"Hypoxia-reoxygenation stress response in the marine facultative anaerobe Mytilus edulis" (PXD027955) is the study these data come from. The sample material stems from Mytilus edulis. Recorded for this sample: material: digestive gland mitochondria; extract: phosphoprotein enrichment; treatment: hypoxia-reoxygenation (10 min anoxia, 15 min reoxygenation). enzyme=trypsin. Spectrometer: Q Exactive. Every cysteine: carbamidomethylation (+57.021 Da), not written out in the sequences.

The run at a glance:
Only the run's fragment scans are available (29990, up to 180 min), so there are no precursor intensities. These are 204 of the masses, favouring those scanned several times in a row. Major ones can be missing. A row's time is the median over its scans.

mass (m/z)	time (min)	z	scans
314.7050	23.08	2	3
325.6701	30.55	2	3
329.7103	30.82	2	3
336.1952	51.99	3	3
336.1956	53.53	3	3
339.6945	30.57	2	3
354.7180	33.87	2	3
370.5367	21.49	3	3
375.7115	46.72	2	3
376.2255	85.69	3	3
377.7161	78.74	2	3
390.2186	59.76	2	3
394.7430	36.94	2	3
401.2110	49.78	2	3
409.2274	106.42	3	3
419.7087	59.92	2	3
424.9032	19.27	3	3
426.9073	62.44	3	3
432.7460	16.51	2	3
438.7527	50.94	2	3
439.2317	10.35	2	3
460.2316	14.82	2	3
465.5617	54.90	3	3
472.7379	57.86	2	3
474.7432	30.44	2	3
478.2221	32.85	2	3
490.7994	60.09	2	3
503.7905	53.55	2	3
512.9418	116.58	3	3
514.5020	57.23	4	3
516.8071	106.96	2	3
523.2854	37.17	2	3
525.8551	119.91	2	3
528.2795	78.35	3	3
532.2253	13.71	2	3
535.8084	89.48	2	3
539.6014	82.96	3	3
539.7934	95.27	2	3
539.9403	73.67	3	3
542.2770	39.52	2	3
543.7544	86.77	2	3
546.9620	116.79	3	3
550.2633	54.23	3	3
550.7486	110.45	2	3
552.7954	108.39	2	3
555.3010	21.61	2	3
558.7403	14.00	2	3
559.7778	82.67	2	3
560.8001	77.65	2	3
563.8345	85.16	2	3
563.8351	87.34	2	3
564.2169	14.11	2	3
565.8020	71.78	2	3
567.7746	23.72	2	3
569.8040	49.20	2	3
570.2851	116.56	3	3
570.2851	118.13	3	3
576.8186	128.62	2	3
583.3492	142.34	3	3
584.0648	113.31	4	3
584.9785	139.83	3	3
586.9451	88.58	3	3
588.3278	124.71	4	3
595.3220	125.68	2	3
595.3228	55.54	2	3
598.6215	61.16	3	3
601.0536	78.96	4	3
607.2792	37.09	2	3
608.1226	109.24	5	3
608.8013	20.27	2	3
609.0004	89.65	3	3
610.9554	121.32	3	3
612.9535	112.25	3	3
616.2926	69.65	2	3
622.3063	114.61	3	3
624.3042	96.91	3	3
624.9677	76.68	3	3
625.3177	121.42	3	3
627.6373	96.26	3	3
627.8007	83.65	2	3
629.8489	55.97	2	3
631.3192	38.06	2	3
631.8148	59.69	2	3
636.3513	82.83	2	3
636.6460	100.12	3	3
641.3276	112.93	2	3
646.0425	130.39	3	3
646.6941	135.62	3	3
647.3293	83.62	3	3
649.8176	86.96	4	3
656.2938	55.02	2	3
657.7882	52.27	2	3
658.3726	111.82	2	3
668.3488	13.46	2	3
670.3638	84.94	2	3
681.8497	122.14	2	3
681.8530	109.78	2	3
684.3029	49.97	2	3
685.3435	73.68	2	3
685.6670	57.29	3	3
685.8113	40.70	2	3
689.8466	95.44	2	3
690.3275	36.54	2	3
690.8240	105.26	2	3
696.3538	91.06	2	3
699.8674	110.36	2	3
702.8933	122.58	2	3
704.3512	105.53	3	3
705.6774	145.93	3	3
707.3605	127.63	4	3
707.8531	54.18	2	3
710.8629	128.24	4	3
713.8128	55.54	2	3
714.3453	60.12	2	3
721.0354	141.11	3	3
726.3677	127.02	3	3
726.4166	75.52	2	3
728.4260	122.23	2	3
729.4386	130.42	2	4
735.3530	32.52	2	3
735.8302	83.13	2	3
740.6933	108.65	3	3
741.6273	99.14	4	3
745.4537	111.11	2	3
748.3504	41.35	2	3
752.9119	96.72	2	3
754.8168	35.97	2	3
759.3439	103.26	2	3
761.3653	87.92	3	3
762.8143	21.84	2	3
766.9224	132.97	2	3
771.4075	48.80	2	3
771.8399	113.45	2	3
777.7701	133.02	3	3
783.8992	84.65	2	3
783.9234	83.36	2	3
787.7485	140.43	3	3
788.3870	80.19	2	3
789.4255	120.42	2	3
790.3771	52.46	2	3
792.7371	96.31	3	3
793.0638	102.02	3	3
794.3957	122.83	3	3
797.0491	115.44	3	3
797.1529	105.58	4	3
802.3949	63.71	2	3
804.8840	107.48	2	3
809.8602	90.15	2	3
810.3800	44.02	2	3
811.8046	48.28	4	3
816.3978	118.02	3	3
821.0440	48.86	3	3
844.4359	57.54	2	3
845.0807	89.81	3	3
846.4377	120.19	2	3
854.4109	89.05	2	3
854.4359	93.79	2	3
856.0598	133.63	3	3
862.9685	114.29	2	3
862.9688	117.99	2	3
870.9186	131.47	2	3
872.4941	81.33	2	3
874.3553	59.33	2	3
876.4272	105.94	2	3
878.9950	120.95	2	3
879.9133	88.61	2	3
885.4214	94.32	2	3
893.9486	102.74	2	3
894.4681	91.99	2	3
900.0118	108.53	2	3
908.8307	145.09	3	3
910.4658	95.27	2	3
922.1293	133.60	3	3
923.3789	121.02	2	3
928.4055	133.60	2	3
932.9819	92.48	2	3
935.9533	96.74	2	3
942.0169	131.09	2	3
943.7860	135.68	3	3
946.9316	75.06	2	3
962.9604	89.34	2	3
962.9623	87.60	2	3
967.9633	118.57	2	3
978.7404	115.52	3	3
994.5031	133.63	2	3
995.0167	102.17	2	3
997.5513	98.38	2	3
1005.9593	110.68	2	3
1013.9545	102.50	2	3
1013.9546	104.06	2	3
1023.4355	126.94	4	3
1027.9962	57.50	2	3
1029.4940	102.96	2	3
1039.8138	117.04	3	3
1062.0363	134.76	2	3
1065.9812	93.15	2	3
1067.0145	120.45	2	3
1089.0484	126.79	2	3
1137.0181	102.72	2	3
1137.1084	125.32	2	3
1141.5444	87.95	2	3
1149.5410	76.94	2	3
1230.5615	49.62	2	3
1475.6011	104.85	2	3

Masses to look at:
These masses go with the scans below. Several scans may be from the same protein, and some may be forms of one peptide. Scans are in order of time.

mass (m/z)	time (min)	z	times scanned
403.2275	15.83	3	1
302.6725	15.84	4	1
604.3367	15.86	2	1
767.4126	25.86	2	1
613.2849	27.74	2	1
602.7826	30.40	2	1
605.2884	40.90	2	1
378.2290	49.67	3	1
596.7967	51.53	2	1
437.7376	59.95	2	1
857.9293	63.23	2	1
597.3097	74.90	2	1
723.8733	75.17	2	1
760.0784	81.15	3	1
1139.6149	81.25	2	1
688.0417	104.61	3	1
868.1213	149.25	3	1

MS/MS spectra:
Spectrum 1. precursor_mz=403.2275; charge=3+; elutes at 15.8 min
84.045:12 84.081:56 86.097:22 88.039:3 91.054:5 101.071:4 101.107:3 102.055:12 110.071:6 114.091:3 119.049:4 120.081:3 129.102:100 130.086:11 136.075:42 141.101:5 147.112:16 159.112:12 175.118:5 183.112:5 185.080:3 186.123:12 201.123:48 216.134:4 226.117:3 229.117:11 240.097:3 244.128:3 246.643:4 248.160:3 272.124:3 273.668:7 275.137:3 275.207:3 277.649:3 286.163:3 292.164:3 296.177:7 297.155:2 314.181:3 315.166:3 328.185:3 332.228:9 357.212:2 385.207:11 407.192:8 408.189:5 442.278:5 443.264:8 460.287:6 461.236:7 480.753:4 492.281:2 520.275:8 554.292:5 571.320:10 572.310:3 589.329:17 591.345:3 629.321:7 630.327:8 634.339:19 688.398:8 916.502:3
Fragment ions:
- 84.045: imm E-H2O
- 84.081: imm K-NH3
- 86.097: imm L/I
- 88.039: imm D
- 101.071: imm Q
- 101.107: imm K
- 102.055: imm E
- 129.102: y1-H2O
- 130.086: y1-NH3
- 136.075: imm Y
- 147.112: y1
- 275.137: b2-NH3
- 275.207: y2
- 286.163: y5-H2O++
- 292.164: b2
- 314.181: internal QGK
- 328.185: internal DLV
- 332.228: y3
- 357.212: internal KDL
- 407.192: b3
- 442.278: y4-H2O
- 443.264: y4-NH3
- 460.287: y4
- 492.281: a4
- 520.275: b4
- 571.320: y5-H2O
- 589.329: y5
- 688.398: y6
- 916.502: y8
Best hit: YKDLVEQGKK (high, 99%)
Source protein: MICOS complex subunit MIC60 (MEDL_49631, A0A8S3TUH2)

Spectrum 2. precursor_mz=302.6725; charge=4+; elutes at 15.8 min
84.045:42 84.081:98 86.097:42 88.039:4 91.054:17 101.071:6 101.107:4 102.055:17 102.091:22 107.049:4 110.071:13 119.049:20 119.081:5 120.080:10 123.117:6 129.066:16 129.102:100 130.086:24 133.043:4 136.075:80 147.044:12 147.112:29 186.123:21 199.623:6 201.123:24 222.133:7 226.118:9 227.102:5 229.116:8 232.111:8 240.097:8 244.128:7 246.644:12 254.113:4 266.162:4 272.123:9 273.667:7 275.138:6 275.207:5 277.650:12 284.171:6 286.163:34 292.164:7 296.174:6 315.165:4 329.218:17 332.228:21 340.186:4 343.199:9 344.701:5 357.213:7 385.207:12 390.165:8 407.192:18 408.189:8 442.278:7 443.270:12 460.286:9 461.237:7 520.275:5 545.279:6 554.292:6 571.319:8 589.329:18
The same neutral mass as scan 1, at another charge and at about the same time. Recurring here: that scan's b2, b3, b4, y1, y2, y3, y4 and y5.
Fragment ions:
- 84.045: imm E-H2O
- 84.081: imm K-NH3
- 86.097: imm L/I
- 88.039: imm D
- 101.071: imm Q
- 101.107: imm K
- 102.055: imm E
- 129.102: y1-H2O
- 130.086: y1-NH3
- 136.075: imm Y
- 147.112: y1
- 222.133: y4-NH3++
- 275.138: b2-NH3
- 275.207: y2
- 286.163: y5-H2O++
- 292.164: b2
- 332.228: y3
- 344.701: y6++
- 357.213: internal KDL
- 390.165: b3-NH3
- 407.192: b3
- 442.278: y4-H2O
- 460.286: y4
- 520.275: b4
- 571.319: y5-H2O
- 589.329: y5
Best hit: YKDLVEQGKK (high, 99%)
Source protein: MICOS complex subunit MIC60 (MEDL_49631, A0A8S3TUH2)

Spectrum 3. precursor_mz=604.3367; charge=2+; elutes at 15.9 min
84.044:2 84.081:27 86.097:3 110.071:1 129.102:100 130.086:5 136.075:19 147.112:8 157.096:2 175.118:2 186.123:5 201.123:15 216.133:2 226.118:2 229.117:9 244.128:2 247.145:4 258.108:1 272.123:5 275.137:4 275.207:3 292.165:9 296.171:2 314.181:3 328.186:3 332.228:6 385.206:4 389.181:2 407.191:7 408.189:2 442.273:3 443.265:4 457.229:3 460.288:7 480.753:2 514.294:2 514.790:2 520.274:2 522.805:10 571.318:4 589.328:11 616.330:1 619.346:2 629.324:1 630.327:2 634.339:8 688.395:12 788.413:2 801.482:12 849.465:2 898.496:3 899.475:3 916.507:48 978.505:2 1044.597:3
Same neutral mass as scan 1, at another charge and at about the same time. Shared peaks include that scan's b4, y1, y2, y3, y4, y5, y6 and y8.
Fragment ions:
- 84.044: imm E-H2O
- 84.081: imm K-NH3
- 86.097: imm L/I
- 129.102: y1-H2O
- 130.086: y1-NH3
- 136.075: imm Y
- 147.112: y1
- 186.123: internal GK
- 201.123: internal DL-CO
- 216.133: internal KD-CO
- 229.117: internal DL
- 244.128: internal KD
- 258.108: internal EQ
- 275.137: b2-NH3
- 275.207: y2
- 292.165: b2
- 314.181: internal QGK
- 328.186: internal DLV
- 332.228: y3
- 389.181: b3-H2O
- 407.191: b3
- 442.273: y4-H2O
- 443.265: y4-NH3
- 457.229: internal DLVE
- 460.288: y4
- 514.294: y9-NH3++
- 520.274: b4
- 522.805: y9++
- 571.318: y5-H2O
- 589.328: y5
- 619.346: b5
- 688.395: y6
- 801.482: y7
- 898.496: y8-H2O
- 899.475: y8-NH3
- 916.507: y8
- 1044.597: y9
Best hit: YKDLVEQGKK (high, 99%)
Source protein: MICOS complex subunit MIC60 (MEDL_49631, A0A8S3TUH2)

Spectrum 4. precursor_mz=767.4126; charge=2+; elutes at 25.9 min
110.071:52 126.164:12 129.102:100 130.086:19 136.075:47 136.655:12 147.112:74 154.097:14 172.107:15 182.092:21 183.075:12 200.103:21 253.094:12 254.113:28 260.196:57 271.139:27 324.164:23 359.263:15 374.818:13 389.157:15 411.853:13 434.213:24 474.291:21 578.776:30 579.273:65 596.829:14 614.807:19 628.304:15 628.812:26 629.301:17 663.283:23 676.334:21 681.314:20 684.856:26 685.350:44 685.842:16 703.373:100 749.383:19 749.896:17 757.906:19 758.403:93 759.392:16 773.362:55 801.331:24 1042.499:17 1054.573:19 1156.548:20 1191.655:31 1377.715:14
Fragment ions:
- 110.071: imm H
- 129.102: y1-H2O
- 130.086: y1-NH3
- 147.112: y1
- 172.107: a2
- 182.092: b2-H2O
- 183.075: b2-NH3
- 200.103: b2
- 253.094: internal DH
- 254.113: b3-NH3
- 260.196: y2
- 271.139: b3
- 324.164: b4-H2O
- 359.263: y3
- 474.291: y4
- 578.776: b11-H2O++
- 579.273: b11-NH3++
- 628.304: b12-H2O++
- 628.812: b12-NH3++
- 663.283: b7-H2O
- 684.856: b13-H2O++
- 685.350: b13-NH3++
- 757.906: precursor-H2O++
- 758.403: precursor-NH3++
- 801.331: b8-NH3
- 1042.499: b10-NH3
- 1054.573: y9
- 1156.548: b11-H2O
- 1191.655: y10
Best hit: QAAAHSDHLKDVLK isolated at M+1 (high, 99%)
Source protein: MICOS complex subunit MIC60 (MEDL_49631, A0A8S3TUH2)

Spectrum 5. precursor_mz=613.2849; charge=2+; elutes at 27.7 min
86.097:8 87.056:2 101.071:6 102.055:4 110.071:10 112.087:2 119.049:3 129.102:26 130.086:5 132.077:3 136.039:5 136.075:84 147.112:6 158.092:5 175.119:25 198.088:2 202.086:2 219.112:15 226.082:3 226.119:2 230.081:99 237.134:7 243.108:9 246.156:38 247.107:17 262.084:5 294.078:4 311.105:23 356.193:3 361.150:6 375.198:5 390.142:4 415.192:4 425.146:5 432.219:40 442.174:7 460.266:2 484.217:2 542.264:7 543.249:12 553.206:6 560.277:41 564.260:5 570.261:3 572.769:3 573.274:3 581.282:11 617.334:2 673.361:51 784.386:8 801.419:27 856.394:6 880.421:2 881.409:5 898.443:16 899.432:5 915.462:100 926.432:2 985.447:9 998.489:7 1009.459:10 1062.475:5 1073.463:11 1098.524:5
Fragment ions:
- 86.097: imm L/I
- 87.056: imm N
- 101.071: imm Q
- 102.055: imm E
- 112.087: imm R-NH3
- 136.075: imm Y
- 158.092: y1-NH3
- 175.119: y1
- 243.108: internal NQ
- 246.156: y2
- 247.107: b2-CH4SO
- 262.084: internal M(ox)N
- 311.105: b2
- 356.193: internal NQL
- 361.150: b3-CH4SO
- 375.198: y3
- 390.142: internal M(ox)NQ
- 415.192: y4-NH3
- 425.146: b3
- 432.219: y4
- 542.264: y5-H2O
- 543.249: y5-NH3
- 553.206: b4
- 560.277: y5
- 581.282: precursor-CH4SO++
- 673.361: y6
- 784.386: y7-NH3
- 801.419: y7
- 898.443: y8-NH3
- 915.462: y8
Best hit: YM(ox)NQLQGEAR (high, 99%)
Source protein: MICOS complex subunit MIC60 (MEDL_49631, A0A8S3TUH2)

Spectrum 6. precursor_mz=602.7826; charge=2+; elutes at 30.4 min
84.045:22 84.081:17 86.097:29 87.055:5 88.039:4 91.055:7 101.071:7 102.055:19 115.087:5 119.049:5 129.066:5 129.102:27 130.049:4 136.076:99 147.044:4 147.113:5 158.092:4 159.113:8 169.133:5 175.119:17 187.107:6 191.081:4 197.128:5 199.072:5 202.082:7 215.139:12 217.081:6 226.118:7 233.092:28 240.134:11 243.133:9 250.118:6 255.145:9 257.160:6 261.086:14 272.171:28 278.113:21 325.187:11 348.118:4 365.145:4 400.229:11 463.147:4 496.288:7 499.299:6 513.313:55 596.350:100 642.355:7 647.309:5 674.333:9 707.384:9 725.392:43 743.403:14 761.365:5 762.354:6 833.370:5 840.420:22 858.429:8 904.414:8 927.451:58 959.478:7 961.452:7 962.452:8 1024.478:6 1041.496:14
Fragment ions:
- 84.045: imm E-H2O
- 87.055: imm N
- 88.039: imm D
- 101.071: imm Q
- 102.055: imm E
- 136.076: imm Y
- 158.092: y1-NH3
- 169.133: internal PV-CO
- 175.119: y1
- 197.128: internal PV
- 202.082: internal NS
- 226.118: internal QP
- 250.118: a2
- 255.145: y2-NH3
- 261.086: b2-NH3
- 272.171: y2
- 278.113: b2
- 325.187: internal PVQ
- 348.118: b3-NH3
- 365.145: b3
- 400.229: y3
- 463.147: b4-NH3
- 499.299: y4
- 596.350: y5
- 707.384: y6-H2O
- 725.392: y6
- 840.420: y7
- 927.451: y8
- 1041.496: y9
Best hit: YNSDEPVQPR (high, 99%)
Source protein: Protein YIF1 (MEDL_17996, A0A8S3REC8)

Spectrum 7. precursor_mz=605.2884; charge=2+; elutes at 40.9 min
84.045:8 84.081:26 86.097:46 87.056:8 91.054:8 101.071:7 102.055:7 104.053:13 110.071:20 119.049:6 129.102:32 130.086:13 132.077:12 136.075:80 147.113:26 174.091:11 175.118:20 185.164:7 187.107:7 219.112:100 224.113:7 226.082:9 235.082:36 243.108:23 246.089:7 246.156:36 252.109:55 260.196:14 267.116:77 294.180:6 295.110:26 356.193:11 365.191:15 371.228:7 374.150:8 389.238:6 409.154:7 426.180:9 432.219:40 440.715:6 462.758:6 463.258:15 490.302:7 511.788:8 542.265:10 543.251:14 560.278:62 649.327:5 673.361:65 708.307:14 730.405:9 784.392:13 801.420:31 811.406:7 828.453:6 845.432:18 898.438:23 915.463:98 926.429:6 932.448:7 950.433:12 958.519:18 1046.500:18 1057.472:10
Against scan 5, the neutral mass is about 15.99 Da lighter. The peaks in common include scan 5's y1, y2, y4, y5, y6, y7 and y8. Moved by the same mass: that scan's b2 to 295.110, b3 to 409.154.
Fragment ions:
- 84.045: imm E-H2O
- 86.097: imm L/I
- 87.056: imm N
- 101.071: imm Q
- 102.055: imm E
- 104.053: imm M
- 136.075: imm Y
- 175.118: y1
- 243.108: internal NQ
- 246.089: internal MN
- 246.156: y2
- 267.116: a2
- 295.110: b2
- 356.193: internal NQL
- 374.150: internal MNQ
- 409.154: b3
- 432.219: y4
- 542.265: y5-H2O
- 543.251: y5-NH3
- 560.278: y5
- 673.361: y6
- 784.392: y7-NH3
- 801.420: y7
- 898.438: y8-NH3
- 915.463: y8
- 1046.500: y9
Best hit: YMNQLQGEAR (high, 99%)
Source protein: MICOS complex subunit MIC60 (MEDL_49631, A0A8S3TUH2)

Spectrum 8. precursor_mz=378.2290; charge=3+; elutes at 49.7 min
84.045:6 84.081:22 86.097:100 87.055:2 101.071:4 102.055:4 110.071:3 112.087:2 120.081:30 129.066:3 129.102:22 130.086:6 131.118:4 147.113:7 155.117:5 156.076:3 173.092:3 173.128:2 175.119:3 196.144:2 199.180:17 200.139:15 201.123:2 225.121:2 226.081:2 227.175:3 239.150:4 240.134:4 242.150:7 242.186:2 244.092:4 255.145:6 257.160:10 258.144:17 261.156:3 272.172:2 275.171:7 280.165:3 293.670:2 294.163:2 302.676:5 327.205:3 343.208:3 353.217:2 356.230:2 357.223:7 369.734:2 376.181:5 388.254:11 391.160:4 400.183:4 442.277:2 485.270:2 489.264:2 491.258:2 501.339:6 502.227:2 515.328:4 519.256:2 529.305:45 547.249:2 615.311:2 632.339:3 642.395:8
Fragment ions:
- 84.045: imm E-H2O
- 84.081: imm K-NH3
- 86.097: imm L/I
- 87.055: imm N
- 101.071: imm Q
- 102.055: imm E
- 120.081: imm F
- 129.102: y1-H2O
- 130.086: y1-NH3
- 147.113: y1
- 199.180: internal LI-CO
- 226.081: internal NE-H2O
- 227.175: internal LI
- 242.150: internal IQ
- 242.186: b2
- 244.092: internal NE
- 257.160: y2-H2O
- 258.144: y2-NH3
- 275.171: y2
- 356.230: b3
- 388.254: y3
- 391.160: internal NEF
- 485.270: b4
- 501.339: y4
- 519.256: internal KNEF
- 615.311: b5-NH3
- 632.339: b5
Best hit: LKNEFLIQK (high, 99%)
Source protein: MICOS complex subunit MIC60 (MEDL_49631, A0A8S3TUH2)

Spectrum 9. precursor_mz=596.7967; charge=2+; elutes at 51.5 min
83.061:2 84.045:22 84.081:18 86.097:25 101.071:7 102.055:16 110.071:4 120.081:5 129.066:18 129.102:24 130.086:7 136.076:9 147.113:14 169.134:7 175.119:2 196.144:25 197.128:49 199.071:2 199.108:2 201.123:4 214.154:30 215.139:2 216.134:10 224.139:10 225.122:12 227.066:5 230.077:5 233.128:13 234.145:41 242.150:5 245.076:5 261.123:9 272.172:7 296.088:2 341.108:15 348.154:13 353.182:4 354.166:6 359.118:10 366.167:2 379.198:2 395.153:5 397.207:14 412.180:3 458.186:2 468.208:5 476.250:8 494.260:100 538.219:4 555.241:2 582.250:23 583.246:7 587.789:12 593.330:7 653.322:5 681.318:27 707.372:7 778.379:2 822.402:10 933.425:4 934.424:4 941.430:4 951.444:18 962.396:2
Fragment ions:
- 84.045: imm E-H2O
- 84.081: imm K-NH3
- 86.097: imm L/I
- 101.071: a1
- 102.055: imm E
- 129.102: y1-H2O
- 130.086: y1-NH3
- 136.076: imm Y
- 147.113: y1
- 169.134: internal VP-CO
- 197.128: internal VP
- 214.154: a2
- 216.134: y2-H2O
- 224.139: b2-H2O
- 225.122: b2-NH3
- 227.066: internal ED-H2O
- 230.077: internal DN
- 233.128: internal PY-CO
- 234.145: y2
- 242.150: b2
- 245.076: internal ED
- 261.123: internal PY
- 341.108: internal EDN-H2O
- 348.154: internal PYS
- 353.182: b3-H2O
- 354.166: b3-NH3
- 359.118: internal EDN
- 379.198: y3-H2O
- 397.207: y3
- 458.186: internal EDNV
- 468.208: b4-H2O
- 476.250: y4-H2O
- 494.260: y4
- 582.250: b5-H2O
- 587.789: precursor-H2O++
- 593.330: y5
- 681.318: b6-H2O
- 707.372: y6
- 778.379: b7-H2O
- 822.402: y7
- 933.425: y8-H2O
- 934.424: y8-NH3
- 941.430: b8-H2O
- 951.444: y8
Best hit: QIEDNVPYSK (high, 99%)
Source protein: MICOS complex subunit MIC60 (MEDL_49631, A0A8S3TUH2)

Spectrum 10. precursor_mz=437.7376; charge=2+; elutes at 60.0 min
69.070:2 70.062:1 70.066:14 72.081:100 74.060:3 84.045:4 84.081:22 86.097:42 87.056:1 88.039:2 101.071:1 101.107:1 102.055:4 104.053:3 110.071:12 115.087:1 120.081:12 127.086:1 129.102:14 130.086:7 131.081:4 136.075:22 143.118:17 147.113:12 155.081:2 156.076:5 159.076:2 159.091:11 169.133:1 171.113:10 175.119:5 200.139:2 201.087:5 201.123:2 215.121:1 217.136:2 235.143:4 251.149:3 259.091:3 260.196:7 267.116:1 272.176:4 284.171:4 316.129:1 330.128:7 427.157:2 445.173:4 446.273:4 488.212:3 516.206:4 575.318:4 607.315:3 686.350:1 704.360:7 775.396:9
Fragment ions:
- 72.081: imm V
- 84.045: imm E-H2O
- 84.081: imm K-NH3
- 86.097: imm L/I
- 101.107: imm K
- 102.055: imm E
- 129.102: y1-H2O
- 130.086: y1-NH3
- 143.118: a2
- 147.113: y1
- 159.091: imm W
- 171.113: b2
- 201.087: internal AE
- 259.091: internal EE
- 260.196: y2
- 316.129: internal EW
- 330.128: internal AEE
- 427.157: internal EEW-H2O
- 445.173: internal EEW
- 446.273: y3
- 516.206: internal AEEW
- 575.318: y4
- 686.350: y5-H2O
- 704.360: y5
- 775.396: y6
Best hit: VAEEWIK (high, 99%)
Source protein: MICOS complex subunit MIC60 (MEDL_49631, A0A8S3TUH2)

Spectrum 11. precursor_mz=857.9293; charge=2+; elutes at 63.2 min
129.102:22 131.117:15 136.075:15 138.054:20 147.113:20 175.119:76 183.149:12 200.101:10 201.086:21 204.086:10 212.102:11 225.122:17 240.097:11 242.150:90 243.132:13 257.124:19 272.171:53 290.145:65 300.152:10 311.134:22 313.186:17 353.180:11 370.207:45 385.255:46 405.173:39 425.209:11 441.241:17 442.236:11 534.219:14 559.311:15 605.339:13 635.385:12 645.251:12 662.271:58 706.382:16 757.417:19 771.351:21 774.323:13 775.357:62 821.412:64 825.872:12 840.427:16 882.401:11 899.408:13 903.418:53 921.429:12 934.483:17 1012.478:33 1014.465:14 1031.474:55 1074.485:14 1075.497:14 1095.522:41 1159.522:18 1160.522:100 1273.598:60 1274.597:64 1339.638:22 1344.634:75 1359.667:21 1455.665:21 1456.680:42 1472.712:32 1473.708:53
Fragment ions:
- 175.119: y1
- 200.101: internal QA
- 225.122: b2-NH3
- 242.150: b2
- 243.132: internal LE
- 257.124: internal QQ
- 290.145: y2
- 313.186: internal QAL
- 353.180: b3-NH3
- 370.207: b3
- 405.173: y3
- 441.241: b4
- 534.219: y4
- 645.251: y5-NH3
- 662.271: y5
- 775.357: y6
- 903.418: y7
- 1031.474: y8
- 1160.522: y9
- 1273.598: y10
- 1274.597: y10 13C
- 1344.634: y11
- 1455.665: y12-NH3
- 1456.680: y12-NH3 13C
- 1472.712: y12
- 1473.708: y12 13C
Best hit: IQQALEQQIQEDDR isolated at M+1 (high, 99%)
Source protein: MICOS complex subunit MIC60 (MEDL_49631, A0A8S3TUH2)

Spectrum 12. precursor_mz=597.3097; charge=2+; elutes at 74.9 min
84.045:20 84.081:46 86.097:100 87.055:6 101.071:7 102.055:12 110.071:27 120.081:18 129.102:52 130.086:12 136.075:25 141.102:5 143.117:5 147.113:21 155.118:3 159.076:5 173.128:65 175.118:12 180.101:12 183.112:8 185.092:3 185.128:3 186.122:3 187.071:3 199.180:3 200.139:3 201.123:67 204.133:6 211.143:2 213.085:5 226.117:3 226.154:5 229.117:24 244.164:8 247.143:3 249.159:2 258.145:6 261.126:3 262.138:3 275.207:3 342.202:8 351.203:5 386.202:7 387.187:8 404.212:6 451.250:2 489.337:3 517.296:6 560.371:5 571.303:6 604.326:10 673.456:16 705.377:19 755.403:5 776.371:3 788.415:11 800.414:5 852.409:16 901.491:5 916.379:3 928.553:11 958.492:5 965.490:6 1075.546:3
Fragment ions:
- 84.045: imm E-H2O
- 84.081: imm K-NH3
- 86.097: imm L/I
- 101.071: imm Q
- 102.055: imm E
- 129.102: y1-H2O
- 130.086: y1-NH3
- 147.113: y1
- 201.123: a2
- 229.117: b2
- 258.145: y2-H2O
- 342.202: b3
- 386.202: y3-H2O
- 387.187: y3-NH3
- 404.212: y3
- 517.296: y4
- 604.326: y5
- 705.377: y6
- 788.415: y7-CH4SO
- 852.409: y7
- 901.491: y8-CH4SO
- 965.490: y8
Best hit: DLLM(ox)TSIQEK (high, 99%)
Source protein: Uncharacterized protein (MEDL_63220, A0A8S3V9R3)

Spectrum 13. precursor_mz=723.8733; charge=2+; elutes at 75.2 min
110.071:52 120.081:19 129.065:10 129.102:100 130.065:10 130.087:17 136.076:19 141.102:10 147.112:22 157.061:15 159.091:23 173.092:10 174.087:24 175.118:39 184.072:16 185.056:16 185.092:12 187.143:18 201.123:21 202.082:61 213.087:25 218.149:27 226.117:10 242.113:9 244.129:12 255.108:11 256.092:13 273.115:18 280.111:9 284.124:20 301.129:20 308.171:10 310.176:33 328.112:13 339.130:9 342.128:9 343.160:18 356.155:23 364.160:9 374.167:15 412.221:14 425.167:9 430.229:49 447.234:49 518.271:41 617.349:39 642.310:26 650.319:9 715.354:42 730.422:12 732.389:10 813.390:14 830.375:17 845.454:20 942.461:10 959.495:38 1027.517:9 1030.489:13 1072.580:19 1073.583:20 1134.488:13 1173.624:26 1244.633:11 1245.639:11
Fragment ions:
- 159.091: imm W
- 175.118: y1
- 715.354: b6
- 732.389: y6
- 830.375: b7
- 1030.489: b9
Best hit: RGVWTDDSLIER (fairly high, 90%)
Source protein: MICOS complex subunit MIC60 (MEDL_49631, A0A8S3TUH2)

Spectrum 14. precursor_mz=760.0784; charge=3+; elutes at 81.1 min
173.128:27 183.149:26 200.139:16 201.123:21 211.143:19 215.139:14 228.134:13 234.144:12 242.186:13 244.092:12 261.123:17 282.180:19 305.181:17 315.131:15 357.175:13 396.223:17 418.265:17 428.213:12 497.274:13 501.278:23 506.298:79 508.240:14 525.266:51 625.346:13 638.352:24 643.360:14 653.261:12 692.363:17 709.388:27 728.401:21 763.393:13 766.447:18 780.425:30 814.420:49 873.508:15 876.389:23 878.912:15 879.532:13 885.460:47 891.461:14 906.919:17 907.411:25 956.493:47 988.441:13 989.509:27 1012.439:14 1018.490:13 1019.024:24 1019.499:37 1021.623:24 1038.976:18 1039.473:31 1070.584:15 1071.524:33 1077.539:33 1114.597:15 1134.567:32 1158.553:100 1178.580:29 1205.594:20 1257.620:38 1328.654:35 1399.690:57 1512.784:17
Fragment ions:
- 242.186: b2
- 282.180: internal PLA
- 315.131: internal ANE
- 357.175: internal NEI
- 396.223: internal PLAN
- 428.213: internal LANE
- 506.298: y4
- 525.266: internal PLANE
- 638.352: internal PLANEI
- 643.360: y5
- 766.447: b7
- 814.420: y7
- 879.532: b8
- 885.460: y8
- 956.493: y9
- 1019.024: y20++
- 1071.524: y10
- 1158.553: y11
- 1257.620: y12
- 1328.654: y13
- 1399.690: y14
- 1512.784: y15
Best hit: IKPLANEIAAVSDAAGNHPYVK (high, 99%)
Source protein: MICOS complex subunit MIC60 (MEDL_49631, A0A8S3TUH2)

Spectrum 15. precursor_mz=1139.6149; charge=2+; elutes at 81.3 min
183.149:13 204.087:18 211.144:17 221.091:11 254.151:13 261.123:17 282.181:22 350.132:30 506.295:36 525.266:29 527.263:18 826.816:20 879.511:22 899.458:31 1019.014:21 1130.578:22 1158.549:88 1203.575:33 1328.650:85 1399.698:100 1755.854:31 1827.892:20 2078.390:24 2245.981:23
The same neutral mass as scan 14, at another charge and at about the same time. Shared peaks include that scan's y4, y11, y13, y14 and y20++.
Fragment ions:
- 183.149: internal PL-CO
- 211.144: internal PL
- 261.123: internal PY
- 282.181: internal PLA
- 506.295: y4
- 525.266: internal PLANE
- 1019.014: y20++
- 1158.549: y11
- 1328.650: y13
- 1399.698: y14
- 1755.854: y17
Best hit: IKPLANEIAAVSDAAGNHPYVK (fairly high, 90%)
Source protein: MICOS complex subunit MIC60 (MEDL_49631, A0A8S3TUH2)

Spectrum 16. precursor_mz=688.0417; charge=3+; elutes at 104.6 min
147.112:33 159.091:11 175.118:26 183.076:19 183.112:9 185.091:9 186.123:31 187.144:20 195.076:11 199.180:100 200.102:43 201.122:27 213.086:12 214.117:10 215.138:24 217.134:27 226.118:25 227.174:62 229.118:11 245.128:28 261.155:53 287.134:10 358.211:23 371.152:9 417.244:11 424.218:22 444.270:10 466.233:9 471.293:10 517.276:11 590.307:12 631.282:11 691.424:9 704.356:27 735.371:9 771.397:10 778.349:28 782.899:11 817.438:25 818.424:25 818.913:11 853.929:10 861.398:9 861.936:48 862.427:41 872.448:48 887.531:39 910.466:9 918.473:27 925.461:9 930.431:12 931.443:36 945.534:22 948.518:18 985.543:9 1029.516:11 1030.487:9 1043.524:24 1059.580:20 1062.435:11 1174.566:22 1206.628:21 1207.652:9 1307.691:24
Fragment ions:
- 147.112: y1
- 199.180: a2
- 227.174: b2
- 261.155: y2
- 287.134: internal SAQ
- 590.307: y5
- 704.356: y6
- 782.899: y13++
- 817.438: y7
- 818.424: y14++
- 861.936: y15++
- 918.473: y16++
- 945.534: y8
- 985.543: b9-H2O
- 1059.580: y9
- 1206.628: y10
- 1307.691: y11
Best hit: ILISAQETFNKLNSELNK (high, 99%)
Source protein: MICOS complex subunit MIC60 (MEDL_49631, A0A8S3TUH2)

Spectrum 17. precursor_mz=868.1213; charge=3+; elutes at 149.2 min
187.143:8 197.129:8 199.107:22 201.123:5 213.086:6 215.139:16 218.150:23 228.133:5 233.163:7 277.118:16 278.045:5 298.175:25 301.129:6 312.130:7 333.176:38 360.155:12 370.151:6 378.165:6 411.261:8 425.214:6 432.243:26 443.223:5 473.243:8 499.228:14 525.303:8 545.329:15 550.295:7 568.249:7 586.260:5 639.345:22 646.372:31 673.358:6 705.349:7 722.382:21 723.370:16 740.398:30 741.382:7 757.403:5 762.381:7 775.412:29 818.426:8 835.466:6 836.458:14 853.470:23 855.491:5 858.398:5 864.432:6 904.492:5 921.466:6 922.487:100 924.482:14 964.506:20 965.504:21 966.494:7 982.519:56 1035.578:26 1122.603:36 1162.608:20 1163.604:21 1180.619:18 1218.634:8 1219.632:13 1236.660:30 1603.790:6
Fragment ions:
- 187.143: internal TI-CO
- 197.129: internal PV
- 199.107: b2
- 201.123: y2-NH3
- 215.139: internal TI
- 218.150: y2
- 228.133: internal IN
- 277.118: internal FE
- 298.175: b3
- 301.129: internal WN
- 333.176: y3
- 360.155: internal FET-H2O
- 378.165: internal FET
- 411.261: b4
- 432.243: y4
- 443.223: internal INNT
- 499.228: internal PTWN
- 525.303: b5
- 545.329: y5
- 586.260: internal PTWNS
- 639.345: b6
- 646.372: y6
- 722.382: b7-H2O
- 723.370: b7-NH3
- 740.398: b7
- 757.403: y7-H2O
- 762.381: y13++
- 775.412: y7
- 835.466: b8-H2O
- 836.458: b8-NH3
- 853.470: b8
- 922.487: y8
- 964.506: b9-H2O
- 965.504: b9-NH3
- 982.519: b9
- 1035.578: y9
- 1122.603: y10
- 1162.608: b11-H2O
- 1163.604: b11-NH3
- 1180.619: b11
- 1218.634: y11-H2O
- 1219.632: y11-NH3
- 1236.660: y11
- 1603.790: y14-NH3
Best hit: TPVINNTIEPTWNSIFETIVDAK (high, 99%)
Source protein: Uncharacterized protein (MEDL_63220, A0A8S3V9R3)

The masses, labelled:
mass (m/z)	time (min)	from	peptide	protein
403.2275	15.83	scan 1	YKDLVEQGKK	MICOS complex subunit MIC60 (A0A8S3TUH2)
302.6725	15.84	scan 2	YKDLVEQGKK	MICOS complex subunit MIC60 (A0A8S3TUH2)
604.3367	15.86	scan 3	YKDLVEQGKK	MICOS complex subunit MIC60 (A0A8S3TUH2)
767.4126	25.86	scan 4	QAAAHSDHLKDVLK isolated at M+1	MICOS complex subunit MIC60 (A0A8S3TUH2)
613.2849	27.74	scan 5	YM(ox)NQLQGEAR	MICOS complex subunit MIC60 (A0A8S3TUH2)
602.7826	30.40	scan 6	YNSDEPVQPR	Protein YIF1 (A0A8S3REC8)
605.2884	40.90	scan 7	YMNQLQGEAR	MICOS complex subunit MIC60 (A0A8S3TUH2)
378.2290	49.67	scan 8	LKNEFLIQK	MICOS complex subunit MIC60 (A0A8S3TUH2)
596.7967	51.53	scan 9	QIEDNVPYSK	MICOS complex subunit MIC60 (A0A8S3TUH2)
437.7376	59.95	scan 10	VAEEWIK	MICOS complex subunit MIC60 (A0A8S3TUH2)
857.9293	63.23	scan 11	IQQALEQQIQEDDR isolated at M+1	MICOS complex subunit MIC60 (A0A8S3TUH2)
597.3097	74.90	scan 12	DLLM(ox)TSIQEK	Uncharacterized protein (A0A8S3V9R3)
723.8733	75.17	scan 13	RGVWTDDSLIER	MICOS complex subunit MIC60 (A0A8S3TUH2)
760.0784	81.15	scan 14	IKPLANEIAAVSDAAGNHPYVK	MICOS complex subunit MIC60 (A0A8S3TUH2)
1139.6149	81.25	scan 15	IKPLANEIAAVSDAAGNHPYVK	MICOS complex subunit MIC60 (A0A8S3TUH2)
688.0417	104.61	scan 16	ILISAQETFNKLNSELNK	MICOS complex subunit MIC60 (A0A8S3TUH2)
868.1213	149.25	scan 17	TPVINNTIEPTWNSIFETIVDAK	Uncharacterized protein (A0A8S3V9R3)

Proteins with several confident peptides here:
- Scans 1, 2, 3, 4, 5, 7, 8, 9, 10, 11, 13, 14, 15 and 16: 10 peptides of MICOS complex subunit MIC60 (MEDL_49631, A0A8S3TUH2). These scans cover residues 71-80, 284-301, 319-328, 385-398, 411-419, 441-454, 538-559, 572-583, 659-668 and 670-676 of its 704 residues.
- Scans 12 and 17: 2 peptides of Uncharacterized protein (MEDL_63220, A0A8S3V9R3). These scans cover residues 127-136 and 312-334 of its 348 residues.